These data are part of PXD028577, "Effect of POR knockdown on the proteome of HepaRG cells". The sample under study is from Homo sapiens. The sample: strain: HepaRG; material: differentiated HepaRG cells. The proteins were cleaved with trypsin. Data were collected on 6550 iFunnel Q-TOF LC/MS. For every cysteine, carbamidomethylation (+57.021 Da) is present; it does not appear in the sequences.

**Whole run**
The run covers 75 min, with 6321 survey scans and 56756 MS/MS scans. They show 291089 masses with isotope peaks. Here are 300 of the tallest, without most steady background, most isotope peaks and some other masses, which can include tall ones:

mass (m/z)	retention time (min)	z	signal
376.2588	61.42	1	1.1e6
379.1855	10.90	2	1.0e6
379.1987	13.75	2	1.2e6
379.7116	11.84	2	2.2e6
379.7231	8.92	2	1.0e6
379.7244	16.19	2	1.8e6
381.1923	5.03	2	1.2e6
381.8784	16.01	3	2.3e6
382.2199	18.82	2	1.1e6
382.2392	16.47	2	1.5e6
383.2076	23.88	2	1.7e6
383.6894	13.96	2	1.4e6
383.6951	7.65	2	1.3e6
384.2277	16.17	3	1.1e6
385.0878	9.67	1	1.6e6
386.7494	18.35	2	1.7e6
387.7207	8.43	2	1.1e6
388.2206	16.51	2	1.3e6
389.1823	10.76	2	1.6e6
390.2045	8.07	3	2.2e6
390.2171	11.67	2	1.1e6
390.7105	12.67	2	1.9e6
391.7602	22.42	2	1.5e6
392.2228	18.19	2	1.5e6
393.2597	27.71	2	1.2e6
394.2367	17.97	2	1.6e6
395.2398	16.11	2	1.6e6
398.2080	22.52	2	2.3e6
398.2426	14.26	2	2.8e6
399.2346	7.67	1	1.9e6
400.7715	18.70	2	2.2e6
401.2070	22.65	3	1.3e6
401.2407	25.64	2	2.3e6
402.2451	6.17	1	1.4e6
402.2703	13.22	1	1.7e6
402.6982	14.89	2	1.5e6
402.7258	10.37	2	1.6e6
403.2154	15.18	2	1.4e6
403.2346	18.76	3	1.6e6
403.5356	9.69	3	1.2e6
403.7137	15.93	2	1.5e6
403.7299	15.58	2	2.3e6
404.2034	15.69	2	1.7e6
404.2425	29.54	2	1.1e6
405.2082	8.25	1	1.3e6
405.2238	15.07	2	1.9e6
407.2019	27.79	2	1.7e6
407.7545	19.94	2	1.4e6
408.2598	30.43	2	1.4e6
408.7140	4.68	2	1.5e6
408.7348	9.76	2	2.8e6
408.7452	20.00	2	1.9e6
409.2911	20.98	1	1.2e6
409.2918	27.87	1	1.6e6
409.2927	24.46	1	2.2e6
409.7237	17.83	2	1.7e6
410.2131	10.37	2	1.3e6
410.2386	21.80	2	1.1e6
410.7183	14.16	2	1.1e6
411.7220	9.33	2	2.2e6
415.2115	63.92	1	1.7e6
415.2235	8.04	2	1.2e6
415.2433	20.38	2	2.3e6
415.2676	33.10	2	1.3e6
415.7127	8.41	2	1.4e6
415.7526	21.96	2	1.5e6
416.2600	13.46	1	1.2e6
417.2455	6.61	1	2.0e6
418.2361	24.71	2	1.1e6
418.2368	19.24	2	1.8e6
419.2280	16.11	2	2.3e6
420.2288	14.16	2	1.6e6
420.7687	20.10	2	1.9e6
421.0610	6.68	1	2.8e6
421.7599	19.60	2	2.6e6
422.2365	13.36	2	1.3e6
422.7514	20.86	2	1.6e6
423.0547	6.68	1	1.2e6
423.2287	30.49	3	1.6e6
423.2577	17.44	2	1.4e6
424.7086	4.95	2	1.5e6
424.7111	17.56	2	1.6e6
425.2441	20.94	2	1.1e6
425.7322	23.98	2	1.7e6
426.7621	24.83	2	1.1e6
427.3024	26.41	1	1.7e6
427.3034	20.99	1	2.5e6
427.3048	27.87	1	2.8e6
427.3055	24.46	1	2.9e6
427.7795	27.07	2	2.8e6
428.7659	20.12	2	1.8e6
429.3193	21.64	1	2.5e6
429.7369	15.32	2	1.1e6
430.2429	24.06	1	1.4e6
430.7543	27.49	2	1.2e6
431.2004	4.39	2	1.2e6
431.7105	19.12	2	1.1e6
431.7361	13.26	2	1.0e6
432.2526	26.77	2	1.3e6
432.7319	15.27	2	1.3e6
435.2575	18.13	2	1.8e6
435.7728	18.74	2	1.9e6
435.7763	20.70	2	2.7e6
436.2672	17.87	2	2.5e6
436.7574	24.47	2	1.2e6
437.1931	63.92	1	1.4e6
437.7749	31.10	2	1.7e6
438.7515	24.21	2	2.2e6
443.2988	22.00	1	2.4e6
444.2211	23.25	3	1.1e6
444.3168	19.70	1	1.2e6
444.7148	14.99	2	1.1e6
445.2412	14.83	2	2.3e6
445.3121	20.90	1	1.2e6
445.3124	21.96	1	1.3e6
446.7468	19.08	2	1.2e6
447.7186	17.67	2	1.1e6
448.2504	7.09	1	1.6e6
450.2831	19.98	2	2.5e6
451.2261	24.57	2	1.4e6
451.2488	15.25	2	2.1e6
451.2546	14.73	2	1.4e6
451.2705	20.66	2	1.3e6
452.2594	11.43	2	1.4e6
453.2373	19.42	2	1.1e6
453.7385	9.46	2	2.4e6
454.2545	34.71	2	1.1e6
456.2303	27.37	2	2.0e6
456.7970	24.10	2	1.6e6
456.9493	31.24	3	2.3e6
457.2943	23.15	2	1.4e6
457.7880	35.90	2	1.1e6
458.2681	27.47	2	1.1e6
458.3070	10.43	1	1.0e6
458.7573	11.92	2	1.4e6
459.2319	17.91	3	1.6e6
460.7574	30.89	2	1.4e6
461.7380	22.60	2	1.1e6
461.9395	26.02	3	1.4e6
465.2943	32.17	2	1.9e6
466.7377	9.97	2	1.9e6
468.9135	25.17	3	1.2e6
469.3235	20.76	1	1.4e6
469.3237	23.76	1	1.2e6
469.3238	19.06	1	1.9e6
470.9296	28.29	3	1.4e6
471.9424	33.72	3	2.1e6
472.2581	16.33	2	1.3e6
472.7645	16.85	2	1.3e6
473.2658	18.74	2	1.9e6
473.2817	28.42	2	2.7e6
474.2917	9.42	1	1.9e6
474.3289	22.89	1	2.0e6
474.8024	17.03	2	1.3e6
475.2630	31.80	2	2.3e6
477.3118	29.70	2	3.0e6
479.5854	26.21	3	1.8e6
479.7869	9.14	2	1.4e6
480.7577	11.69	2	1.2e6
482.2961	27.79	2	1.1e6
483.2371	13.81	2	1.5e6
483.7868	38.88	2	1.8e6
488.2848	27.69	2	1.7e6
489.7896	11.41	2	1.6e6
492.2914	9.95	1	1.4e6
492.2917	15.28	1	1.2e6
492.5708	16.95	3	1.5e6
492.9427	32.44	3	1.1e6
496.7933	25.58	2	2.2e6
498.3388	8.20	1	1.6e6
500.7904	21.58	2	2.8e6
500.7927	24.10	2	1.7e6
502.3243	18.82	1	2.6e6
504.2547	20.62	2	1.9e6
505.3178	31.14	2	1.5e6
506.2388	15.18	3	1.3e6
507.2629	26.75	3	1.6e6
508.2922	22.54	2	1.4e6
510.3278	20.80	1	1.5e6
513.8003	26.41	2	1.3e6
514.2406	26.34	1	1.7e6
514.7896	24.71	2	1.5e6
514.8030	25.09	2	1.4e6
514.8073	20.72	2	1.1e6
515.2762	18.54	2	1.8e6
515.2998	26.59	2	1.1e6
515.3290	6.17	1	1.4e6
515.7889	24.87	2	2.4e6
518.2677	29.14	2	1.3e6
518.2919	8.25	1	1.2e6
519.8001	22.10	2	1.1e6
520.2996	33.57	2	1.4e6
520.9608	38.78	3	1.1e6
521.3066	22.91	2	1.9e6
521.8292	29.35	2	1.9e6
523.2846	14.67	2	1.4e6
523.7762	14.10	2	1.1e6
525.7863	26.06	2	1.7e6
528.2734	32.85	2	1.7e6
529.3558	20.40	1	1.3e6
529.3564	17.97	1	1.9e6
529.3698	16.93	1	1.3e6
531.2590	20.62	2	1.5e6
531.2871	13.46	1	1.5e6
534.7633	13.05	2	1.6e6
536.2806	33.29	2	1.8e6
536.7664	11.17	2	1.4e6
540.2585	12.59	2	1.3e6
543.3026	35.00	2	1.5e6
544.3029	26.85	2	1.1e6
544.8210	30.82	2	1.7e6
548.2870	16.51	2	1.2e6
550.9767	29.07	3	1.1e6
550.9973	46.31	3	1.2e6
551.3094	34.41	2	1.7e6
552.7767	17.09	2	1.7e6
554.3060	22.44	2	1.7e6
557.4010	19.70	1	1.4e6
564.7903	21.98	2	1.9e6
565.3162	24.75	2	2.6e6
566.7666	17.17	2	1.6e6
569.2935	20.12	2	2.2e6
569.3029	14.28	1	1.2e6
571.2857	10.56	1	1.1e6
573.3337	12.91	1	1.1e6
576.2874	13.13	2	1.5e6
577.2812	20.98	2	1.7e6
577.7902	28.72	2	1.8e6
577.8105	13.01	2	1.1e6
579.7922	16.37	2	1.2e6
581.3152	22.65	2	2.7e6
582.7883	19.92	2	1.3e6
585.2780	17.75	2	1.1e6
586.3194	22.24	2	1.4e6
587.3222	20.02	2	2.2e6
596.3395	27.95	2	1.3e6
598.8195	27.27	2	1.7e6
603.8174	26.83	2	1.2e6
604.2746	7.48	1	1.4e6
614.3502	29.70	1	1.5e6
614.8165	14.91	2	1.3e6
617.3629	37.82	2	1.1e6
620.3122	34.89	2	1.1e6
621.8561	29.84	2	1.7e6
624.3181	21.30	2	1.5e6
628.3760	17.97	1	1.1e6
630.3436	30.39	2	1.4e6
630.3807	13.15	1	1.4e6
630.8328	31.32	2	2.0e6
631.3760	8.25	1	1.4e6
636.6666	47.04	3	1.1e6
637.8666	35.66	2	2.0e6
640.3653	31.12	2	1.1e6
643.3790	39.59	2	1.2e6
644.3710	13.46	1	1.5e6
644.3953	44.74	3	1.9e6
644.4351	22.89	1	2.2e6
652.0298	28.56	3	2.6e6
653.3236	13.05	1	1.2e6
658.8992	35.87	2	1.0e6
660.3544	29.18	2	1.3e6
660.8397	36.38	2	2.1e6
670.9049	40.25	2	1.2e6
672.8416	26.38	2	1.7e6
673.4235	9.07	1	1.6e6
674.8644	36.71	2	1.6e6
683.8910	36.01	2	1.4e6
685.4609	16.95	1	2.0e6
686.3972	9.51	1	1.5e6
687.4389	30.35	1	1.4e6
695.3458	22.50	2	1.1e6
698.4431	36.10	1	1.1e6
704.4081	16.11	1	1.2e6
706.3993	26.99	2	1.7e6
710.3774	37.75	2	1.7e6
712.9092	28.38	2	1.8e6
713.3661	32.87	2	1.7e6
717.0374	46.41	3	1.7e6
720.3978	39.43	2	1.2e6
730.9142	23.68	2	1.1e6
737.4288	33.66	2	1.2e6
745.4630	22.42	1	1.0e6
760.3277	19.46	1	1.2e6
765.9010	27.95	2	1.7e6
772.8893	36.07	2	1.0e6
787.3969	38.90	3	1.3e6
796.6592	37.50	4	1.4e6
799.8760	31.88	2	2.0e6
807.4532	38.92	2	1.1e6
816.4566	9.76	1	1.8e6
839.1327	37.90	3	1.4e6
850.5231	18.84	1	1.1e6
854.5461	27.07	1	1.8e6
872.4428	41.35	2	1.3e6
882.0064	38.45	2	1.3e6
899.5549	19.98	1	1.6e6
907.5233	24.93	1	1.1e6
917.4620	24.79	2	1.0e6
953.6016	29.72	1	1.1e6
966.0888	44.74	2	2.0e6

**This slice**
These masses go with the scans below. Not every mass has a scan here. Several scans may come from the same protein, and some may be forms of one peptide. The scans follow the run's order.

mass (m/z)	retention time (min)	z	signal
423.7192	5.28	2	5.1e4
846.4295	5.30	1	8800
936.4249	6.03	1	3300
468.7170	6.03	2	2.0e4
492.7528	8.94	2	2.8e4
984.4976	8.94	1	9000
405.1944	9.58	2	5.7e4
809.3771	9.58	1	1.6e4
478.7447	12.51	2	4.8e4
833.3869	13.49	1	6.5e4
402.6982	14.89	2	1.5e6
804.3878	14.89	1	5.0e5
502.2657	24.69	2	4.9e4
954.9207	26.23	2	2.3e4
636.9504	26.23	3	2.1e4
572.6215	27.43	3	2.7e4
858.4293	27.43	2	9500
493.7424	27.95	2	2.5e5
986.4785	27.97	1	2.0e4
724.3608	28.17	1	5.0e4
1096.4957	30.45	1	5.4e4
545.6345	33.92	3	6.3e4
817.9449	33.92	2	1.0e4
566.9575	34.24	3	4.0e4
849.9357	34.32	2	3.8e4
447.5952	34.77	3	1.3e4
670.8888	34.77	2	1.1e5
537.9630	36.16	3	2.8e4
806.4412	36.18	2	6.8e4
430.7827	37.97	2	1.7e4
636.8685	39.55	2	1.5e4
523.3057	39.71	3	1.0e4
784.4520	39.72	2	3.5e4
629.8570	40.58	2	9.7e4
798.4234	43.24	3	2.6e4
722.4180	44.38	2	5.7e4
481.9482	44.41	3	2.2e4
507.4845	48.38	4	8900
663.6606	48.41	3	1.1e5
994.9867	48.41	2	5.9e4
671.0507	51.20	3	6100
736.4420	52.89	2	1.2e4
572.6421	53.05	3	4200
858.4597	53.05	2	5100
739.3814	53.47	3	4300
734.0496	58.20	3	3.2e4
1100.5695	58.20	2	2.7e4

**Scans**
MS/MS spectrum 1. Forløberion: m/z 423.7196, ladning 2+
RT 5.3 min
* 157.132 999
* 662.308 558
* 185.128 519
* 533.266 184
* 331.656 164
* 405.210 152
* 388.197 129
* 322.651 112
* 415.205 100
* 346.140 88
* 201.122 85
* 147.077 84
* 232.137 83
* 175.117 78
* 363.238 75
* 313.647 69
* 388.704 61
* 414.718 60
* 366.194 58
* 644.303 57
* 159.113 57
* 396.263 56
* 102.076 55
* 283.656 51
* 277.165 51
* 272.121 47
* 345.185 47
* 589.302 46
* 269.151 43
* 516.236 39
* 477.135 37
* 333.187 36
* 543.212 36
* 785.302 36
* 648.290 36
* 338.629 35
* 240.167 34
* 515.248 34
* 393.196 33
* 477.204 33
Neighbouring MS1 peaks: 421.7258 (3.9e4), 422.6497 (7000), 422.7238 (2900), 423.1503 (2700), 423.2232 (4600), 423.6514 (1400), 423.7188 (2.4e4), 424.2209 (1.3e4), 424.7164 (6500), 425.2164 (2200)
Ion assignments:
  175.117 y1
  405.210 y3
  533.266 y4
  662.308 y5
  331.656 y5++
  388.197 y6++
  185.128 b2
  515.248 y4-H2O
  516.236 y4-NH3
  644.303 y5-H2O
  322.651 y5-H2O++
  157.132 a2
  414.718 p-H2O++
  415.205 p-NH3++
Candidate: ALEQETR
Probability correct: 99%
From: Periplakin (PPL, O60437)

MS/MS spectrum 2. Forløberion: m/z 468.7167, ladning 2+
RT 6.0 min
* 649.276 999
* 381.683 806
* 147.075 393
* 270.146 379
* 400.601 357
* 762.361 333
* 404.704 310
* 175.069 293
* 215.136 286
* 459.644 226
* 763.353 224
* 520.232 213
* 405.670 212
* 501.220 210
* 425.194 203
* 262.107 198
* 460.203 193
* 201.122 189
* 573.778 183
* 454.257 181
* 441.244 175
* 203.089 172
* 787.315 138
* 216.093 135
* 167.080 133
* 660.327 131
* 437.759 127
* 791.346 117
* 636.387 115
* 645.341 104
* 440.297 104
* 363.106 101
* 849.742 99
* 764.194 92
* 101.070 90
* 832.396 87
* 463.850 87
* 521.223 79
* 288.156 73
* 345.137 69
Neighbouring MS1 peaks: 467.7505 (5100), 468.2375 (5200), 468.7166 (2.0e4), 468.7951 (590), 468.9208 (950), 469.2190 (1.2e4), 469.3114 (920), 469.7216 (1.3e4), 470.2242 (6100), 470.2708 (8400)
Ion assignments:
  520.232 y4
  649.276 y5
  762.361 y6
  381.683 y6++
  425.194 y7++
  175.069 b2
  288.156 b3
  270.146 b3-H2O
  147.075 a2
  460.203 p-NH3++
  201.122 int. SL
  501.220 int. LEEE
Candidate: SSLEEESR
Probability correct: 95%
From: Periplakin (PPL, O60437)

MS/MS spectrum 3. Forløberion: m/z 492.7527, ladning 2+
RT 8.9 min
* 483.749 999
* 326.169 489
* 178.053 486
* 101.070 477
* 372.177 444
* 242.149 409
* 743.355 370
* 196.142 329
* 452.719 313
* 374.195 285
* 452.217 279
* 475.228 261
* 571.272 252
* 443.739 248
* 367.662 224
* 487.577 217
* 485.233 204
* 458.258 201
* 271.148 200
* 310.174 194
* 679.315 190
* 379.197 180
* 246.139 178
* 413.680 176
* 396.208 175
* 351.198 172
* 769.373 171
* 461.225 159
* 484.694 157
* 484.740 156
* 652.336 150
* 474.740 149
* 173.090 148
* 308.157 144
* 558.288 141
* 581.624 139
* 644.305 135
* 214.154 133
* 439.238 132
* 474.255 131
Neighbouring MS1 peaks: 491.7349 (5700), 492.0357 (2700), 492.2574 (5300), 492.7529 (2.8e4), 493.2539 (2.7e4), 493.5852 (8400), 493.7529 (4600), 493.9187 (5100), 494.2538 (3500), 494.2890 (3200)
Ion assignments:
  310.174 y2
  571.272 y5
  743.355 y7
  372.177 y7++
  242.149 b2
  379.197 y3-H2O
  326.169 b3-NH3
  101.070 a1
  214.154 a2
  483.749 p-H2O++
Candidate: QITASSSYK
Probability correct: 90%
From: Lactadherin (MFGE8, Q08431)

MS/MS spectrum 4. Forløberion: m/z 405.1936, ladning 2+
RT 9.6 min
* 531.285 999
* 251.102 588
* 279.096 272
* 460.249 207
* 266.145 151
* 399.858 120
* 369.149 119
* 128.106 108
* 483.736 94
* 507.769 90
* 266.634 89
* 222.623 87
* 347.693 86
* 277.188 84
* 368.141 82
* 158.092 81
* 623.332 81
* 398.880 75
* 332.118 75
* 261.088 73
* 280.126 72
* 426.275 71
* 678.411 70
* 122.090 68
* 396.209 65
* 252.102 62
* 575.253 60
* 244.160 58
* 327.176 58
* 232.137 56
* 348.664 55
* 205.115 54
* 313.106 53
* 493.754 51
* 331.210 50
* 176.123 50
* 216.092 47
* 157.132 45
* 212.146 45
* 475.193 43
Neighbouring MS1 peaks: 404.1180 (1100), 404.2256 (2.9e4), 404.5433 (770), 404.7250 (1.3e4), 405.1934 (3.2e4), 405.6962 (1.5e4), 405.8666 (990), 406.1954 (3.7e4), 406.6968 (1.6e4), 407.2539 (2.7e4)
Ion assignments:
  232.137 y2
  331.210 y3
  460.249 y4
  531.285 y5
  266.145 y5++
  279.096 b2
  158.092 y1-NH3
  261.088 b2-H2O
  332.118 b3-H2O
  251.102 a2
Candidate: DYAEVGR
Probability correct: 99%
From: Haptoglobin (HP, P00738)

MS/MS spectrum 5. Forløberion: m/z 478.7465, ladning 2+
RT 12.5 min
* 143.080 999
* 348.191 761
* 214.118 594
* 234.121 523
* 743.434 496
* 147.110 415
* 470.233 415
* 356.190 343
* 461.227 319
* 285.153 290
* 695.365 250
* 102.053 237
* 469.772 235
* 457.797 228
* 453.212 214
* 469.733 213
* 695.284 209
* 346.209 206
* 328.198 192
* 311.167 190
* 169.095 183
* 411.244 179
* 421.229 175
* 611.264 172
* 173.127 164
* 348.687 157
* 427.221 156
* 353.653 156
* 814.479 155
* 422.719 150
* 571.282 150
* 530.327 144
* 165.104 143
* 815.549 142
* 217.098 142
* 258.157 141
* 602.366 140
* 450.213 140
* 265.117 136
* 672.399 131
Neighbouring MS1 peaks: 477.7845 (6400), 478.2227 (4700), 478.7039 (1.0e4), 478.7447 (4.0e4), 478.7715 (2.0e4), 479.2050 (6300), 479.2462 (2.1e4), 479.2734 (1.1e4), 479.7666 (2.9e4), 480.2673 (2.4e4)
Ion assignments:
  411.244 y3
  695.365 y5
  348.191 y5++
  265.117 b4-NH3++
  234.121 a2
  469.733 p-H2O++
  470.233 p-NH3++
Candidate: NFHFVHR
Probability correct: 75%
From: Delta-1-pyrroline-5-carboxylate dehydrogenase, mitochondrial (ALDH4A1, P30038), if the peptide is right
Probably mixed in: AAAAAAALQAK/2 at m/z 478.78, with b2 143.080, b3 214.118, y3 346.209, b5 356.190, y5 530.327, y7 672.399, y9 814.479

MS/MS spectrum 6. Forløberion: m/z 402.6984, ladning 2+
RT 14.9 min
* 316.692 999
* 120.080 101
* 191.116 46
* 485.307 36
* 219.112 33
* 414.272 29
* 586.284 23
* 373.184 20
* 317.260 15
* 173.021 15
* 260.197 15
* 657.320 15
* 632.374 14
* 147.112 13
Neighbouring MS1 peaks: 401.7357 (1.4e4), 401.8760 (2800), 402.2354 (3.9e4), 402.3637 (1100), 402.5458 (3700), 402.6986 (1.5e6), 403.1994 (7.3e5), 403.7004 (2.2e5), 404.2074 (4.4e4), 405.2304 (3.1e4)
Ion assignments:
  147.112 y1
  260.197 y2
Candidate: EPTCGLK
Probability correct: 90%
From: A disintegrin and metalloproteinase with thrombospondin motifs 12 (ADAMTS12, P58397)

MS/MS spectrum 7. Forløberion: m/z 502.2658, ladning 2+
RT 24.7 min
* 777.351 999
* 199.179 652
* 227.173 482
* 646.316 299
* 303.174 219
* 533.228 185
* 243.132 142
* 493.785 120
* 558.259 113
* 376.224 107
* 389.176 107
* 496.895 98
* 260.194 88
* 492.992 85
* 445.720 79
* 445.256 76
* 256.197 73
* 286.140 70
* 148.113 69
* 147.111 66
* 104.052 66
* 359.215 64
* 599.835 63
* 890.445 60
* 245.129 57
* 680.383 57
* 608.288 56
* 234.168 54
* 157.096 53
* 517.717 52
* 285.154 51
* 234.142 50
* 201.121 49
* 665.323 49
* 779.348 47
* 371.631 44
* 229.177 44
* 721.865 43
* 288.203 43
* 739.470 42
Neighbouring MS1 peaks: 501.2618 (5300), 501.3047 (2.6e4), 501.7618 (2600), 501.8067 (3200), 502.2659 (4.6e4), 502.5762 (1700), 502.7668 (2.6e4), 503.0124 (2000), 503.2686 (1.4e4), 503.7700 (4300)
Ion assignments:
  303.174 y2
  533.228 y4
  646.316 y5
  777.351 y6
  389.176 y6++
  890.445 y7
  445.720 y7++
  227.173 b2
  199.179 a2
  245.129 int. LM
  104.052 imm. M
Candidate: LLMLDDQR
Probability correct: 99%
From: Lysosomal acid glucosylceramidase (GBA1, P04062)

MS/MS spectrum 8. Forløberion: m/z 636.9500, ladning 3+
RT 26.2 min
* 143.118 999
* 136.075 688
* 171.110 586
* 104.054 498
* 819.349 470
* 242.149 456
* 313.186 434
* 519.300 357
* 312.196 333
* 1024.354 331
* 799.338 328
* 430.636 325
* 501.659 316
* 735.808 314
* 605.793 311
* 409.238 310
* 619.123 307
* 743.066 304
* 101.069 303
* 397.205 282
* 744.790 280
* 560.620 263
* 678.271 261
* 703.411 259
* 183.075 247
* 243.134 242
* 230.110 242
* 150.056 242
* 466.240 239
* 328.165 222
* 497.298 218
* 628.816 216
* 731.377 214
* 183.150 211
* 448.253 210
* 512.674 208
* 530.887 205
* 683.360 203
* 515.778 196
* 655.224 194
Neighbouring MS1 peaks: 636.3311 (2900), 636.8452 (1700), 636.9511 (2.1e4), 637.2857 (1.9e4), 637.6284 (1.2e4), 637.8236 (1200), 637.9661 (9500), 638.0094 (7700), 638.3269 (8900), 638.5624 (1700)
Ion assignments:
  150.056 y1
  1024.354 y8
  512.674 y8++
  171.110 b2
  242.149 b3
  313.186 b4
  143.118 a2
  101.069 imm. Q
  104.054 imm. M
  136.075 imm. Y
Candidate: GIAAQPLYAGYCNHENM
Probability correct: 90%
From: Beta-hexosaminidase subunit beta (HEXB, P07686)

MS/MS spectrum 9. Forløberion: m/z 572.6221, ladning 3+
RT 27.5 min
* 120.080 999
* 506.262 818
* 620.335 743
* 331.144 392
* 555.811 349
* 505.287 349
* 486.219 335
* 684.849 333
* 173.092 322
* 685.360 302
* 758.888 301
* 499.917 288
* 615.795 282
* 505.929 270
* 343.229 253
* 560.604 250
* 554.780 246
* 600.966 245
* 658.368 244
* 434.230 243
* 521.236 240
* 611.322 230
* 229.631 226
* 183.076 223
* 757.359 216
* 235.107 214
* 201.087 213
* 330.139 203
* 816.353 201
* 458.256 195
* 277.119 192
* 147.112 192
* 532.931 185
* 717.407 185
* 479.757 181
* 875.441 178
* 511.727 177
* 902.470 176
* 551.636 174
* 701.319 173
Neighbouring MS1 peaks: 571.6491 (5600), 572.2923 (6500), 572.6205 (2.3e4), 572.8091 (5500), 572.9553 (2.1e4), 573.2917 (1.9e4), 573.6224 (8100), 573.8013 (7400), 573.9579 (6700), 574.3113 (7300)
Ion assignments:
  147.112 y1
  343.229 y3
  458.256 y4
  229.631 y4++
  658.368 y6
  505.287 y9++
  555.811 y10++
  620.335 y11++
  684.849 y12++
  201.087 b2
  611.322 y11-H2O++
  183.076 b2-H2O
  330.139 b3-H2O
  173.092 a2
  277.119 int. FE
  120.080 imm. F
Candidate: EAFEETHLTSLDPVK
Probability correct: 99%
From: Pyridoxine-5'-phosphate oxidase (PNPO, Q9NVS9)

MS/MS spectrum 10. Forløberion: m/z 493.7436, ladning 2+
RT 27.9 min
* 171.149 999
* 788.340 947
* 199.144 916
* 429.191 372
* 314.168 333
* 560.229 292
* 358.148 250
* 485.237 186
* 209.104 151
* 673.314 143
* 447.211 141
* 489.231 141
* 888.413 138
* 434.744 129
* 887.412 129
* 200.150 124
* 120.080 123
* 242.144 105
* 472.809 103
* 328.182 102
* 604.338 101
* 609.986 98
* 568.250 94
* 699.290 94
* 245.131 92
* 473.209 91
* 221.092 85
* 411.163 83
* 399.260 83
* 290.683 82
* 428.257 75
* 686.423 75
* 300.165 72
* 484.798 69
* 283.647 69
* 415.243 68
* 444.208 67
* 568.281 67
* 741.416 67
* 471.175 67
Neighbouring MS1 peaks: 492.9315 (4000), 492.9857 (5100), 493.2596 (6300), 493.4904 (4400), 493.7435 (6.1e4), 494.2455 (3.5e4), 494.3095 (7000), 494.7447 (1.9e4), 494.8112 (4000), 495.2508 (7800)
Ion assignments:
  221.092 y2
  358.148 y3
  429.191 y4
  560.229 y5
  673.314 y6
  788.340 y7
  887.412 y8
  444.208 y8++
  199.144 b2
  314.168 b3
  171.149 a2
  209.104 int. AH
  245.131 int. LM
  888.413 y8 M+1
Candidate: VVDLMAHMA
Probability correct: 99%
From: Glyceraldehyde-3-phosphate dehydrogenase (GAPDH, P04406)

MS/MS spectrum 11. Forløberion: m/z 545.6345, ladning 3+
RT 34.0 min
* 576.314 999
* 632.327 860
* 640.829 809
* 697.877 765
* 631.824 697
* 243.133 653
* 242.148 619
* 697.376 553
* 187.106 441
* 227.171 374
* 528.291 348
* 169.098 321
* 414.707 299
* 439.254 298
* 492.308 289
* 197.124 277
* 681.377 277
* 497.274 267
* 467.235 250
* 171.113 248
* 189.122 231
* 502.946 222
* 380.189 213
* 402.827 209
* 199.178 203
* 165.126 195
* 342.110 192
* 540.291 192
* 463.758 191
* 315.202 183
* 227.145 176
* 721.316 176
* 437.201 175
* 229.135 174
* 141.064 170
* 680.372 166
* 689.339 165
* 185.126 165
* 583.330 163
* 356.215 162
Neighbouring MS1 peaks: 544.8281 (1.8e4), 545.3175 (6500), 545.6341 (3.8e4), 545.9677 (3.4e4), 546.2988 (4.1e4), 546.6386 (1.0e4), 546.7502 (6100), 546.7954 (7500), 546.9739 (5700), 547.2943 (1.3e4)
Ion assignments:
  315.202 y3
  576.314 y10++
  640.829 y11++
  697.376 y12++
  502.946 y13+++
  242.148 b3
  631.824 y11-H2O++
  632.327 y11-NH3++
  356.215 int. LLE
  697.877 y12++ M+1
Candidate: AGLLEPEVFHLNPAK
Probability correct: 90%
From: Carnitine O-palmitoyltransferase 2, mitochondrial (CPT2, P23786)

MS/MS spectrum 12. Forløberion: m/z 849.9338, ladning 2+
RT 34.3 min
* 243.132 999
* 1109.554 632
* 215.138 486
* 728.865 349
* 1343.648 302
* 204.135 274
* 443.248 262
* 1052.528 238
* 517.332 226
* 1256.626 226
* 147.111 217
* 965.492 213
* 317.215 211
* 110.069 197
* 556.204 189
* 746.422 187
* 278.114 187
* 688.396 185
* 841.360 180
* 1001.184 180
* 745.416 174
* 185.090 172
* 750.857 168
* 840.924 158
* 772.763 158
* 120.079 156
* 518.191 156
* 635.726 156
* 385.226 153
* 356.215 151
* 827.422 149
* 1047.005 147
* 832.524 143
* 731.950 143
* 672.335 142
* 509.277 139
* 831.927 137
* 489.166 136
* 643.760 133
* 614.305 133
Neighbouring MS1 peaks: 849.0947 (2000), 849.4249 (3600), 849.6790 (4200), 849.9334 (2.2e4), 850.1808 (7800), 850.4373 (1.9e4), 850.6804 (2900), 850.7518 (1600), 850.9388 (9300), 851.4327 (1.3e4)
Ion assignments:
  147.111 y1
  204.135 y2
  317.215 y3
  517.332 y5
  688.396 y7
  745.416 y8
  965.492 y10
  1052.528 y11
  1109.554 y12
  1256.626 y13
  1343.648 y14
  672.335 y14++
  728.865 y15++
  243.132 b2
  356.215 b3
  443.248 b4
  215.138 a2
  840.924 p-H2O++
  120.079 imm. F
Candidate: EIISFGSGYGGNSLLGK
Probability correct: 99%
From: Phosphoenolpyruvate carboxykinase [GTP], mitochondrial (PCK2, Q16822) (or a close relative)

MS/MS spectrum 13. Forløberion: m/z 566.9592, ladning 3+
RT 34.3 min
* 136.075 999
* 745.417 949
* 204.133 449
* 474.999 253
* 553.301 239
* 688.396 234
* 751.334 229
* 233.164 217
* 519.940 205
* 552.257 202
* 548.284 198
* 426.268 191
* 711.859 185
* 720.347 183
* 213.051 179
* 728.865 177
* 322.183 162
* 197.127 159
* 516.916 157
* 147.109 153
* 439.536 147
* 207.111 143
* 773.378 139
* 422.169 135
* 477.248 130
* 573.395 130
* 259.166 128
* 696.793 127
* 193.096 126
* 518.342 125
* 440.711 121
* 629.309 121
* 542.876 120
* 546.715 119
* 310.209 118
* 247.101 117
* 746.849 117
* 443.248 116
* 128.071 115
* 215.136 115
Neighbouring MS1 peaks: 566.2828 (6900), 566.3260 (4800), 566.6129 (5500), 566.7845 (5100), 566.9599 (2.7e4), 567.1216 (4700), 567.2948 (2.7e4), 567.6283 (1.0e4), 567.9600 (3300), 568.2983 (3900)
The same neutral mass as scan 12, in a different charge state and at about the same time. Shared peaks include that scan's b4, y1, y2, y7, y8 and y15++.
Ion assignments:
  147.109 y1
  204.133 y2
  259.166 y5++
  688.396 y7
  745.417 y8
  728.865 y15++
  443.248 b4
  773.378 b8-H2O
  215.136 a2
  136.075 imm. Y
Candidate: EIISFGSGYGGNSLLGK
Probability correct: 90%
From: Phosphoenolpyruvate carboxykinase [GTP], mitochondrial (PCK2, Q16822) (or a close relative)

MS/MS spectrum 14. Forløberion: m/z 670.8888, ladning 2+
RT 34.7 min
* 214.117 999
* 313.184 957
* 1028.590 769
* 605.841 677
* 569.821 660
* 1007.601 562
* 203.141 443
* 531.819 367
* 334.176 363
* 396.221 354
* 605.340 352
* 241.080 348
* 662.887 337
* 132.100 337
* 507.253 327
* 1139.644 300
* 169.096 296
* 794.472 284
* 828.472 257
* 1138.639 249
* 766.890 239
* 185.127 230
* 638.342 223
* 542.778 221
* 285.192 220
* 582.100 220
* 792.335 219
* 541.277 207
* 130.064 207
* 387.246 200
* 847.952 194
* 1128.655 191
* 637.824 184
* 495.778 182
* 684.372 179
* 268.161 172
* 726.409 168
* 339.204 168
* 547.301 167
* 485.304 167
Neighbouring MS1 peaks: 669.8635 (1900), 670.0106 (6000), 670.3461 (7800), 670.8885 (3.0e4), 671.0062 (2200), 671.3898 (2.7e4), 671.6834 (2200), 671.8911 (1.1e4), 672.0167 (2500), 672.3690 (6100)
Ion assignments:
  132.100 y1
  203.141 y2
  334.176 y3
  828.472 y8
  1028.590 y10
  214.117 b2
  313.184 b3
  1007.601 b10
  1138.639 b11
  569.821 b11++
  605.340 b12++
  185.127 y2-H2O
  396.221 b4-H2O
  285.192 a3
  541.277 int. PGLAMA
  1139.644 b11 M+1
Candidate: VNVTVRPGLAMAL
Probability correct: 99%
From: D-dopachrome decarboxylase (DDT, P30046) (or a close relative)

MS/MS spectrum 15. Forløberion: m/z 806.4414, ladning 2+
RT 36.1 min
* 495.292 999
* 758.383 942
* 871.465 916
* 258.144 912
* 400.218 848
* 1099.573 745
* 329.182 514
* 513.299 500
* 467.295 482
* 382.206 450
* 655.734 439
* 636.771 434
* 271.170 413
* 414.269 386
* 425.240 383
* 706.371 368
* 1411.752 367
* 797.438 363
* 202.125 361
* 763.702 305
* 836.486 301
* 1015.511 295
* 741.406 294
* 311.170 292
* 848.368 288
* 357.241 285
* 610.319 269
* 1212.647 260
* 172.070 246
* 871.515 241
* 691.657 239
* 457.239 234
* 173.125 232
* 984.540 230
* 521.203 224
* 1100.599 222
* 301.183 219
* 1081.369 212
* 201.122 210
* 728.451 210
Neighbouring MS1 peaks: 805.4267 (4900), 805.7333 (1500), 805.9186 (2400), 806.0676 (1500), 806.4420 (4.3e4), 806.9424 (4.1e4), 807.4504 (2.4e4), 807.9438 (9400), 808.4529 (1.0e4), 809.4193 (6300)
Ion assignments:
  357.241 y3
  414.269 y4
  758.383 y7
  871.465 y8
  984.540 y9
  1099.573 y10
  1212.647 y11
  1411.752 y14
  706.371 y14++
  201.122 b2
  258.144 b3
  329.182 b4
  400.218 b5
  513.299 b6
  741.406 b8
  311.170 b4-H2O
  382.206 b5-H2O
  495.292 b6-H2O
  610.319 b7-H2O
  836.486 b9-H2O
  173.125 a2
  301.183 a4
  797.438 p-H2O++
Candidate: TVGAALDILCPSGPIK
Probability correct: 99%
From: Beta-galactosidase (GLB1, P16278)

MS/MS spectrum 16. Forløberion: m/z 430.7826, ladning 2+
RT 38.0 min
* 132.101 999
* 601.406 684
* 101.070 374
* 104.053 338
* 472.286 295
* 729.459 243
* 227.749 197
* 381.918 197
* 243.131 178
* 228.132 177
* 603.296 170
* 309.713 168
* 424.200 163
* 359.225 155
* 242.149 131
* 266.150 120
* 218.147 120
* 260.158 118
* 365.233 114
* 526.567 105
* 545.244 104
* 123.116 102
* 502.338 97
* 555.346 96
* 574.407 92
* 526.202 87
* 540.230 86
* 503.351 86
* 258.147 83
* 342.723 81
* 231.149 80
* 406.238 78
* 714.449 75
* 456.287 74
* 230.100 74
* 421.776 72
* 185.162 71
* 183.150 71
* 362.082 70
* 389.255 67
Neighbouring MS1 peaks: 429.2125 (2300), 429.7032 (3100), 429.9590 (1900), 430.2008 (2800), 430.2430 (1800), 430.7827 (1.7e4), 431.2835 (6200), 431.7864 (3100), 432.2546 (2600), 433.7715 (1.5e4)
Ion assignments:
  132.101 y1
  260.158 y2
  359.225 y3
  389.255 b3
  502.338 b4
  601.406 b5
  729.459 b6
  365.233 b6++
  242.149 y2-H2O
  243.131 y2-NH3
  421.776 p-H2O++
  228.132 int. VQ
  101.070 imm. Q
Candidate: KLFLVQL
Probability correct: 90%
From: Cleavage and polyadenylation specificity factor subunit 5 (NUDT21, O43809)

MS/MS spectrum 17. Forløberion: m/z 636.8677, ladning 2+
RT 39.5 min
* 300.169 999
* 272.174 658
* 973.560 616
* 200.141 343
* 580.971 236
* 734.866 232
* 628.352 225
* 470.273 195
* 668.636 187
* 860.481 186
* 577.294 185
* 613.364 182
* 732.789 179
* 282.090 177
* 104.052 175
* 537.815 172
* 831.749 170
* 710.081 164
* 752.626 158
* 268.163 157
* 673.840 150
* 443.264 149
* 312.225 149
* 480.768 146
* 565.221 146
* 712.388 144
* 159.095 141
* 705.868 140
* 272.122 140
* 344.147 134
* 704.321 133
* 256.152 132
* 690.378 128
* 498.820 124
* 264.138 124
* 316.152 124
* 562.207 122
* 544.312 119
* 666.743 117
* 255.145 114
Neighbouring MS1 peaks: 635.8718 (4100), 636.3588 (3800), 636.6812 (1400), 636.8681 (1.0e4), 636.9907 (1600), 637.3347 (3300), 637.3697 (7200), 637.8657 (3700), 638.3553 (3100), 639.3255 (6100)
Ion assignments:
  577.294 y5
  690.378 y6
  860.481 y8
  973.560 y9
  300.169 b2
  470.273 b4
  272.174 a2
  628.352 p-NH3++
  159.095 imm. W
Candidate: WLLGLLNSQTK
Probability correct: 99%
From: Malonyl-CoA decarboxylase, mitochondrial (MLYCD, O95822)

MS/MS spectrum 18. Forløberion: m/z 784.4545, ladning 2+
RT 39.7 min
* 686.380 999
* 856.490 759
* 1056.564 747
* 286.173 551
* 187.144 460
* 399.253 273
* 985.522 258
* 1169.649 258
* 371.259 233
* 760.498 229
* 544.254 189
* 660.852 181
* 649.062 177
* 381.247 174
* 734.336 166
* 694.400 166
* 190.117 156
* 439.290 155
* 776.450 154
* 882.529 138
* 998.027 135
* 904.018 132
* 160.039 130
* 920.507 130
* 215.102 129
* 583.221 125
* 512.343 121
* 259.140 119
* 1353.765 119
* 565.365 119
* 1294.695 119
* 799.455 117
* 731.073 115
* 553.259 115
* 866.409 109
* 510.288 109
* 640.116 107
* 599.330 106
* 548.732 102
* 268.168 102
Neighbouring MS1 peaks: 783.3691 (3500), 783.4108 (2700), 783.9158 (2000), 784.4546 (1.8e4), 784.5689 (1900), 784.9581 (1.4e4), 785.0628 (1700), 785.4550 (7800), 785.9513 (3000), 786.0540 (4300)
Ion assignments:
  686.380 y6
  799.455 y7
  856.490 y8
  985.522 y9
  1056.564 y10
  1169.649 y11
  1353.765 y13
  286.173 b3
  399.253 b4
  512.343 b5
  882.529 b9
  259.140 y2-NH3
  268.168 b3-H2O
  381.247 b4-H2O
  565.365 b6-H2O
  694.400 b7-H2O
  187.144 a2
Candidate: TIAIIAEGIPEALTR
Probability correct: 99%
From: ATP-citrate synthase (ACLY, P53396)

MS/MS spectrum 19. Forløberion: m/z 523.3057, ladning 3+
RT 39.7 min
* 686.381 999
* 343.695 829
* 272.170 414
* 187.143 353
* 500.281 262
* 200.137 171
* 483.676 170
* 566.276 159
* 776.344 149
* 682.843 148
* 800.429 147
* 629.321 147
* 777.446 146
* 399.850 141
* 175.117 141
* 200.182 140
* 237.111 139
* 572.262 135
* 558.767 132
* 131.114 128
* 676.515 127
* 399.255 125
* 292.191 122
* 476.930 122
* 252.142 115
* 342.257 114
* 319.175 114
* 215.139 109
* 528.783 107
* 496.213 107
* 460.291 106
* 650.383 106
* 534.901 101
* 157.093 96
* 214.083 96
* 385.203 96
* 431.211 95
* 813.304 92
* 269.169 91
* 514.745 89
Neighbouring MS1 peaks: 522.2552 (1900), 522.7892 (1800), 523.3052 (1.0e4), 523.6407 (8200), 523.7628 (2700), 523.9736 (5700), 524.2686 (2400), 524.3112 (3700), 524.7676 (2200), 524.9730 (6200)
Ion assignments:
  175.117 y1
  460.291 y4
  686.381 y6
  343.695 y6++
  528.783 y10++
  215.139 b2
  399.255 b4
  187.143 a2
Candidate: TIAIIAEGIPEALTR
Probability correct: 90%
From: ATP-citrate synthase (ACLY, P53396)

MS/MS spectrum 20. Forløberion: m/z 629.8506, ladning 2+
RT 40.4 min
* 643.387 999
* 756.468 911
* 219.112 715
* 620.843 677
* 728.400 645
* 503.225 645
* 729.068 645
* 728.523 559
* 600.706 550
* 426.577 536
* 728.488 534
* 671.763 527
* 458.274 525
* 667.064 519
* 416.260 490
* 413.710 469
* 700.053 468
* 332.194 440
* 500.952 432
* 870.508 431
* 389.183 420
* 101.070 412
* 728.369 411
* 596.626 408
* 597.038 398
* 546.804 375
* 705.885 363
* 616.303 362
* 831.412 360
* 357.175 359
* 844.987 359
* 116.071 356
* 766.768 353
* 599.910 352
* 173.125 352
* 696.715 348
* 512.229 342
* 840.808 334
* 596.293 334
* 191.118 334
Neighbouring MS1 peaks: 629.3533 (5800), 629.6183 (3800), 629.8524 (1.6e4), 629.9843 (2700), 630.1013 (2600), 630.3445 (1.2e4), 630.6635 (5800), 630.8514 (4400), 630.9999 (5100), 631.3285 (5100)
Ion assignments:
  416.260 y4
  643.387 y7
  756.468 y8
  870.508 y9
  389.183 b3
  503.225 b4
  616.303 b5
  620.843 p-H2O++
Candidate: [Carbamyl]-TLMNLGGLAVAR
Probability correct: 40%
From: Transgelin-2 (TAGLN2, P37802), if the peptide is right

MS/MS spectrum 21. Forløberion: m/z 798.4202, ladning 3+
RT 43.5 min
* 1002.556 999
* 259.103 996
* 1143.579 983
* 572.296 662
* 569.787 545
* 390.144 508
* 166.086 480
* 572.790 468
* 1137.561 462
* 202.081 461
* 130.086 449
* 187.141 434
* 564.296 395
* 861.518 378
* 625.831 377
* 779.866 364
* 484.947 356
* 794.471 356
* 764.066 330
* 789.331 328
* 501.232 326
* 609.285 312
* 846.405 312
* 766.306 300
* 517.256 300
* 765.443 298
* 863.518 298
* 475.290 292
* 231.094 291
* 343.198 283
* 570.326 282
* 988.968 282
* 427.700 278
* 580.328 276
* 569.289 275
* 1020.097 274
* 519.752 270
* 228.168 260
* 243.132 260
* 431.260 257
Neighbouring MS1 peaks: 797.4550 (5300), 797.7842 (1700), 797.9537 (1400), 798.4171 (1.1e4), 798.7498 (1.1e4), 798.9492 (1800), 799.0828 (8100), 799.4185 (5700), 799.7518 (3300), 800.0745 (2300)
Ion assignments:
  517.256 y4
  846.405 y7
  1143.579 y10
  572.296 y10++
  1002.556 y20++
  202.081 b2
  259.103 b3
  390.144 b4
  1137.561 b13
  766.306 b9-NH3
Candidate: NSGMPPGAAAIAVLPVTLDTPMNR
Probability correct: 90%
From: Dihydropteridine reductase (QDPR, P09417)

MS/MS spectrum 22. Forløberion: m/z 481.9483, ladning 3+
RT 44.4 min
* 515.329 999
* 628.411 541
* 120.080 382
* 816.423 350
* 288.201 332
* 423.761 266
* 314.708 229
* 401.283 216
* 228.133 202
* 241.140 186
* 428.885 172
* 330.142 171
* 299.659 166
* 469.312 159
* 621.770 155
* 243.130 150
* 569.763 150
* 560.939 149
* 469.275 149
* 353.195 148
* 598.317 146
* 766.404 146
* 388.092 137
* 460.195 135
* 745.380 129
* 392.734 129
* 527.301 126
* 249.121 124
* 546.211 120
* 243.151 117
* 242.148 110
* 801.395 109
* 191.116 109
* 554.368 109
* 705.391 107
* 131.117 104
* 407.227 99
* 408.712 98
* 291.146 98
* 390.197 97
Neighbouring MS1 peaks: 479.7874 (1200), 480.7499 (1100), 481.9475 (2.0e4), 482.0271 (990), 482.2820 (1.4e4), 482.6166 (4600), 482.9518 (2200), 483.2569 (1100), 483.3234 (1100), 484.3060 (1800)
Ion assignments:
  288.201 y2
  401.283 y3
  515.329 y4
  628.411 y5
  314.708 y5++
  423.761 y7++
  242.148 b2
  469.275 b4
  598.317 b5
  745.380 b6
  816.423 b7
  228.133 int. NL
  390.197 int. LEF
  120.080 imm. F
Candidate: LQNLEFALNLLR
Probability correct: 99%
From: Periplakin (PPL, O60437)

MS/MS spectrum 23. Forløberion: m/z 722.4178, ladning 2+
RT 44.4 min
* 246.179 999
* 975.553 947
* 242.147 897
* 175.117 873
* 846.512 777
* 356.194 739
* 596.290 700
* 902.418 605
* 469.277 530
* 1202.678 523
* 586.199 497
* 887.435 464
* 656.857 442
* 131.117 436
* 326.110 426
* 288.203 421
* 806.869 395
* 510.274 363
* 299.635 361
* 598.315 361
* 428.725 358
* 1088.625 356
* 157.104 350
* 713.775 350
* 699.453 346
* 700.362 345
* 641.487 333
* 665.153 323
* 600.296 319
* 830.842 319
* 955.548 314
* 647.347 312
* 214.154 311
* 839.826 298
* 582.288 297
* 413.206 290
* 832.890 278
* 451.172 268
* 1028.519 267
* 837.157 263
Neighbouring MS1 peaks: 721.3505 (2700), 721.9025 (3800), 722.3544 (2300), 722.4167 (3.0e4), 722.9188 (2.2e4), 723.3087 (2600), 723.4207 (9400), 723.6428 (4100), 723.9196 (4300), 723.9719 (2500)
The same neutral mass as scan 22, at another charge and at about the same time. Recurring here: that scan's b2, b4, b5 and y2.
Ion assignments:
  175.117 y1
  288.203 y2
  699.453 y6
  846.512 y7
  975.553 y8
  1088.625 y9
  1202.678 y10
  242.147 b2
  356.194 b3
  469.277 b4
  598.315 b5
  656.857 y11-H2O++
  214.154 a2
Candidate: LQNLEFALNLLR
Probability correct: 99%
From: Periplakin (PPL, O60437)

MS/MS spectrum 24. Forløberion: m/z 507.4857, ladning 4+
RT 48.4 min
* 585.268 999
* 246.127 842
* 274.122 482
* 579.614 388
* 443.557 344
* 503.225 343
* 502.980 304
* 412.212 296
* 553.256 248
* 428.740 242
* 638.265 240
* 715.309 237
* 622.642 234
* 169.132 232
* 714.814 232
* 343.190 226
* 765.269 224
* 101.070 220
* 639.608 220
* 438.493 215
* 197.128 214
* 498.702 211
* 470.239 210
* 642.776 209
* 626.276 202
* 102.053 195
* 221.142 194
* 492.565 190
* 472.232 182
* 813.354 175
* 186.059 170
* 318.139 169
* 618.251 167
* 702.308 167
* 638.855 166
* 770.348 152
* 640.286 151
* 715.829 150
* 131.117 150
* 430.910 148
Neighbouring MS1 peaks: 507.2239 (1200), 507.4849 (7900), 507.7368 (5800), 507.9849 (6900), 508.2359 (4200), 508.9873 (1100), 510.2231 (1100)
Ion assignments: no assignments
Candidate: not identified

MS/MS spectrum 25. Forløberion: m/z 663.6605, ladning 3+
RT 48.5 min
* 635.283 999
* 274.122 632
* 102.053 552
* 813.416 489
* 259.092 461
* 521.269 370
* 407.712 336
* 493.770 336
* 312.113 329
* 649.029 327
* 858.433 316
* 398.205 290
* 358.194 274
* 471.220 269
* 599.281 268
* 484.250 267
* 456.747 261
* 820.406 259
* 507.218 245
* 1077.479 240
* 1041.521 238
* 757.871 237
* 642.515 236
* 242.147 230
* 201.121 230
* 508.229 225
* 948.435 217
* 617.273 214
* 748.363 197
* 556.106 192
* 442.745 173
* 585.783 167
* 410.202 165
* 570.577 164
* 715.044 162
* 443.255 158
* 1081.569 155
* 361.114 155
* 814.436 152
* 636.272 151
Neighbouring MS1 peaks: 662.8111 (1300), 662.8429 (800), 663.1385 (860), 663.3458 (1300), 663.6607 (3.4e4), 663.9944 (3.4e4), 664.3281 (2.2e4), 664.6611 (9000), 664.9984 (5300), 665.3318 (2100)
Ion assignments:
  507.218 y4
  635.283 y5
  748.363 y6
  410.202 y7++
  948.435 y8
  1077.479 y9
  858.433 y15++
  274.122 b2
  599.281 b5
  813.416 b7
  1041.521 b9
  617.273 y5-H2O
  361.114 int. CAE
  102.053 imm. E
Candidate: ICPVETLVEEAIQCAEK
Probability correct: 99%
From: Enoyl-CoA hydratase, mitochondrial (ECHS1, P30084)

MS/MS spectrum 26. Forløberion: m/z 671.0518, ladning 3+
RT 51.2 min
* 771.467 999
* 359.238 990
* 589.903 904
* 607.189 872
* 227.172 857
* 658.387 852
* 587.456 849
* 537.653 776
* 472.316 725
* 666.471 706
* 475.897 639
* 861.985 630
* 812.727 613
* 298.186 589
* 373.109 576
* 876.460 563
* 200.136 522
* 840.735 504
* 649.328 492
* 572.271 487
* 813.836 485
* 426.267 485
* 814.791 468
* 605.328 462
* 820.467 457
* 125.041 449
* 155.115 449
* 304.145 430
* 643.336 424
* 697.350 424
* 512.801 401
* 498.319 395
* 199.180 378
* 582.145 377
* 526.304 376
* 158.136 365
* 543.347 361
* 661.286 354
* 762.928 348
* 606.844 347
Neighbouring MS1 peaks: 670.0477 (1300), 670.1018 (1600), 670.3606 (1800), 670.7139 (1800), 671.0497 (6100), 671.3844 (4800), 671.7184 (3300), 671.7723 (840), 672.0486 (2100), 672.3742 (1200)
Ion assignments:
  359.238 y3
  472.316 y4
  658.387 y6
  771.467 y7
Candidate: LVETLQADSGLLLDALLAR
Probability correct: 60%
From: Nucleolar protein 3 (NOL3, O60936), if the peptide is right

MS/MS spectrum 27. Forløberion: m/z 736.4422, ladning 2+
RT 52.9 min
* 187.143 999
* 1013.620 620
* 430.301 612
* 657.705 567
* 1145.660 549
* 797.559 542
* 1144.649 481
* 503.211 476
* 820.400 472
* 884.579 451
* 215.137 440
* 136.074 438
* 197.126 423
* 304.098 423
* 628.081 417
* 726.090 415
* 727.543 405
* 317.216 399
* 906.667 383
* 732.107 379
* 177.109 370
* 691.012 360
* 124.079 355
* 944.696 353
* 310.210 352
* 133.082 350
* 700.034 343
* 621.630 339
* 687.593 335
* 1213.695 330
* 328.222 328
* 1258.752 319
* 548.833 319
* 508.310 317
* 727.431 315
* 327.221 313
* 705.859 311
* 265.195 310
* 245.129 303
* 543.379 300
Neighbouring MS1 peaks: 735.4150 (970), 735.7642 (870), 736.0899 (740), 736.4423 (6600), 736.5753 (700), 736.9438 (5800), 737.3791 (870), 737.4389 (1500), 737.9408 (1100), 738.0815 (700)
Ion assignments:
  317.216 y3
  430.301 y4
  543.379 y5
  884.579 y8
  1013.620 y9
  1144.649 y10
  215.137 b2
  328.222 b3
  197.126 b2-H2O
  310.210 b3-H2O
  187.143 a2
  727.431 p-H2O++
  503.211 int. LMEE
  1145.660 y10 M+1
Candidate: LTLMEEVLLLGLK
Probability correct: 99%
From: Golgi phosphoprotein 3-like (GOLPH3L, Q9H4A5) (or a close relative)

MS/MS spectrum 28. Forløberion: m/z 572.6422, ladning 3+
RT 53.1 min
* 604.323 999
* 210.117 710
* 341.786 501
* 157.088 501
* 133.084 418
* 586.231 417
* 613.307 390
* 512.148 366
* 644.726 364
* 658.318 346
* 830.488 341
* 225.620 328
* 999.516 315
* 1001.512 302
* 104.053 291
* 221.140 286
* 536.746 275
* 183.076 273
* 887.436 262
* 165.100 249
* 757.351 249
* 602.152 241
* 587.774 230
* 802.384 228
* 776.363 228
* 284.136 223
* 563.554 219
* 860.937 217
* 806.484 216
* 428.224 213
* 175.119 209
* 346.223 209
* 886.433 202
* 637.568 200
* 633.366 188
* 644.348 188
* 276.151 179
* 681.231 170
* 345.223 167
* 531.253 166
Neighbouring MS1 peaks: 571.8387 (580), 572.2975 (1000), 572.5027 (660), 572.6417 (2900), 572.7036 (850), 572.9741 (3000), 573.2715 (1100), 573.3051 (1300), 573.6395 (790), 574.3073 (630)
Ion assignments:
  175.119 y1
  345.223 y3
  604.323 y5
  830.488 y7
  658.318 b6
  886.433 b8
  999.516 b9
  104.053 imm. M
Candidate: WTELGALDILQMLGR
Probability correct: 90%
From: U5 small nuclear ribonucleoprotein 200 kDa helicase (SNRNP200, O75643)

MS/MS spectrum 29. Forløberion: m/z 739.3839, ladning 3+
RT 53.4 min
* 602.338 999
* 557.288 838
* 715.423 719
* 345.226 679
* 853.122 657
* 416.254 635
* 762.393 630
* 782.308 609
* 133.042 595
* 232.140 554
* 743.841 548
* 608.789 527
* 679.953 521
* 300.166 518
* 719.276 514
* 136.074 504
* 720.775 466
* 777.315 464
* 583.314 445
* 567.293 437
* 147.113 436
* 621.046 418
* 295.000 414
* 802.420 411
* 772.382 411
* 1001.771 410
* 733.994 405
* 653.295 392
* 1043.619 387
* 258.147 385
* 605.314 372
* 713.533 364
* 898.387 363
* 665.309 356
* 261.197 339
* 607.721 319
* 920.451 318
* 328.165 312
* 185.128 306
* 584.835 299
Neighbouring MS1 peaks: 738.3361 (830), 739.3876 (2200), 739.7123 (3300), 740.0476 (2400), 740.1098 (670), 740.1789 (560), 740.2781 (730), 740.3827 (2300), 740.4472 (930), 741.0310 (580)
Ion assignments:
  232.140 y2
  345.226 y3
  416.254 y4
  602.338 y5
  715.423 y6
  802.420 b7
  133.042 imm. C(cam)
Candidate: LPVM[Oxidation]TMIPDVDCLLWAIGR
Probability correct: 55%
Could also be: LPVMTM[Oxidation]IPDVDCLLWAIGR [35%]
These differ only in where the modification sits.
From: Glutathione reductase, mitochondrial (GSR, P00390)

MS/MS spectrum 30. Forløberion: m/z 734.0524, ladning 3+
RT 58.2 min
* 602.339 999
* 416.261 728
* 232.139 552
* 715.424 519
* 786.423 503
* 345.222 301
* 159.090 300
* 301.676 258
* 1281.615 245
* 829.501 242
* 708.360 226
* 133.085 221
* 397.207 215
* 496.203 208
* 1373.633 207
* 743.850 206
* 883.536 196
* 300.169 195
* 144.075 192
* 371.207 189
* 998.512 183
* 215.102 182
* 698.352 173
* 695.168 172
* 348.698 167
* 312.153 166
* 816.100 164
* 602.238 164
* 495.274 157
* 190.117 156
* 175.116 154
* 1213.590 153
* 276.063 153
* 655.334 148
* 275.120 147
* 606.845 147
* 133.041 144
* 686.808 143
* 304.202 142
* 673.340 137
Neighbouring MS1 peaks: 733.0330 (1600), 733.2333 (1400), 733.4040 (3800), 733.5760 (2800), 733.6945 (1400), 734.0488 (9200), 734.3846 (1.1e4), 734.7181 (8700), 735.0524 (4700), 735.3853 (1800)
Ion assignments:
  175.116 y1
  232.139 y2
  345.222 y3
  416.261 y4
  602.339 y5
  301.676 y5++
  715.424 y6
  673.340 b6
  786.423 b7
  998.512 b9
  655.334 b6-H2O
  215.102 int. DV
  276.063 int. DC
  300.169 int. LW
  312.153 int. PDV
  371.207 int. LWA
  159.090 imm. W
Candidate: LPVMTMIPDVDCLLWAIGR
Probability correct: 99%
From: Glutathione reductase, mitochondrial (GSR, P00390)

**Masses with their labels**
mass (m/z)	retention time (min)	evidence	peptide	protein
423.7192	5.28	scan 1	ALEQETR	PPL
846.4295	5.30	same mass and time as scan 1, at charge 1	ALEQETR	PPL
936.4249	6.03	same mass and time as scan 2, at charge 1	SSLEEESR	PPL
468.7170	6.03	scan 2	SSLEEESR	PPL
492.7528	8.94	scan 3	QITASSSYK	MFGE8
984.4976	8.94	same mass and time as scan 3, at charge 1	QITASSSYK	MFGE8
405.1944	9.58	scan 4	DYAEVGR	HP
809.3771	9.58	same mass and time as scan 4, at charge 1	DYAEVGR	HP
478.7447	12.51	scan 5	NFHFVHR (uncertain)	ALDH4A1, if the peptide is right
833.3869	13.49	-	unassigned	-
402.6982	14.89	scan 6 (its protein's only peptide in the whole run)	EPTCGLK	ADAMTS12 (rests on one peptide)
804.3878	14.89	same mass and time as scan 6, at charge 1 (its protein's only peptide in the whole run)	EPTCGLK	ADAMTS12 (rests on one peptide)
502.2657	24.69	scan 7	LLMLDDQR	GBA1
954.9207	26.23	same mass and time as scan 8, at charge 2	GIAAQPLYAGYCNHENM	HEXB
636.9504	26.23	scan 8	GIAAQPLYAGYCNHENM	HEXB
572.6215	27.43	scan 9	EAFEETHLTSLDPVK	PNPO
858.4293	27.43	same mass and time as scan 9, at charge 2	EAFEETHLTSLDPVK	PNPO
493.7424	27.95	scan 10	VVDLMAHMA	GAPDH
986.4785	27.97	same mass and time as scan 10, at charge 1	VVDLMAHMA	GAPDH
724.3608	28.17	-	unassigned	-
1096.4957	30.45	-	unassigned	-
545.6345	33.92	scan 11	AGLLEPEVFHLNPAK	CPT2
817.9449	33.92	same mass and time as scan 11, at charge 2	AGLLEPEVFHLNPAK	CPT2
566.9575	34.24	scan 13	EIISFGSGYGGNSLLGK	PCK2 (or a close relative)
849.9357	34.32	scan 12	EIISFGSGYGGNSLLGK	PCK2 (or a close relative)
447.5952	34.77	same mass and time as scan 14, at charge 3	VNVTVRPGLAMAL	DDT (or a close relative)
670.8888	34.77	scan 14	VNVTVRPGLAMAL	DDT (or a close relative)
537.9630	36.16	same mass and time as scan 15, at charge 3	TVGAALDILCPSGPIK	GLB1
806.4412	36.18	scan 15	TVGAALDILCPSGPIK	GLB1
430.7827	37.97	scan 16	KLFLVQL	NUDT21
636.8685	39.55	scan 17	WLLGLLNSQTK	MLYCD
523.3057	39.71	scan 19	TIAIIAEGIPEALTR	ACLY
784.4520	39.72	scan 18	TIAIIAEGIPEALTR	ACLY
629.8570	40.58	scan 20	[Carbamyl]-TLMNLGGLAVAR (only a guess)	TAGLN2, if the peptide is right
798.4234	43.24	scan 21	NSGMPPGAAAIAVLPVTLDTPMNR	QDPR
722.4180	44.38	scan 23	LQNLEFALNLLR	PPL
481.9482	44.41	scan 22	LQNLEFALNLLR	PPL
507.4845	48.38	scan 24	unassigned	-
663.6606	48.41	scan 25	ICPVETLVEEAIQCAEK	ECHS1
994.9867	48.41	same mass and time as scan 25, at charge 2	ICPVETLVEEAIQCAEK	ECHS1
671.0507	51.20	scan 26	LVETLQADSGLLLDALLAR (uncertain)	NOL3, if the peptide is right
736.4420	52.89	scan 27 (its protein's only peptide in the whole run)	LTLMEEVLLLGLK	GOLPH3L (or a close relative) (rests on one peptide)
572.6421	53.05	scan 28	WTELGALDILQMLGR	SNRNP200
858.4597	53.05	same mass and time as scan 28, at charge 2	WTELGALDILQMLGR	SNRNP200
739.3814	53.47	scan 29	LPVM[Oxidation]TMIPDVDCLLWAIGR (site uncertain)	GSR
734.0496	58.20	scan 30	LPVMTMIPDVDCLLWAIGR	GSR
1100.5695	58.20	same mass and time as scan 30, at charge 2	LPVMTMIPDVDCLLWAIGR	GSR

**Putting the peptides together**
- Scans 1, 2, 22 and 23: 3 peptides of Periplakin (PPL, O60437). These scans cover residues 857-868, 980-986 and 1521-1528 of its 1756 residues.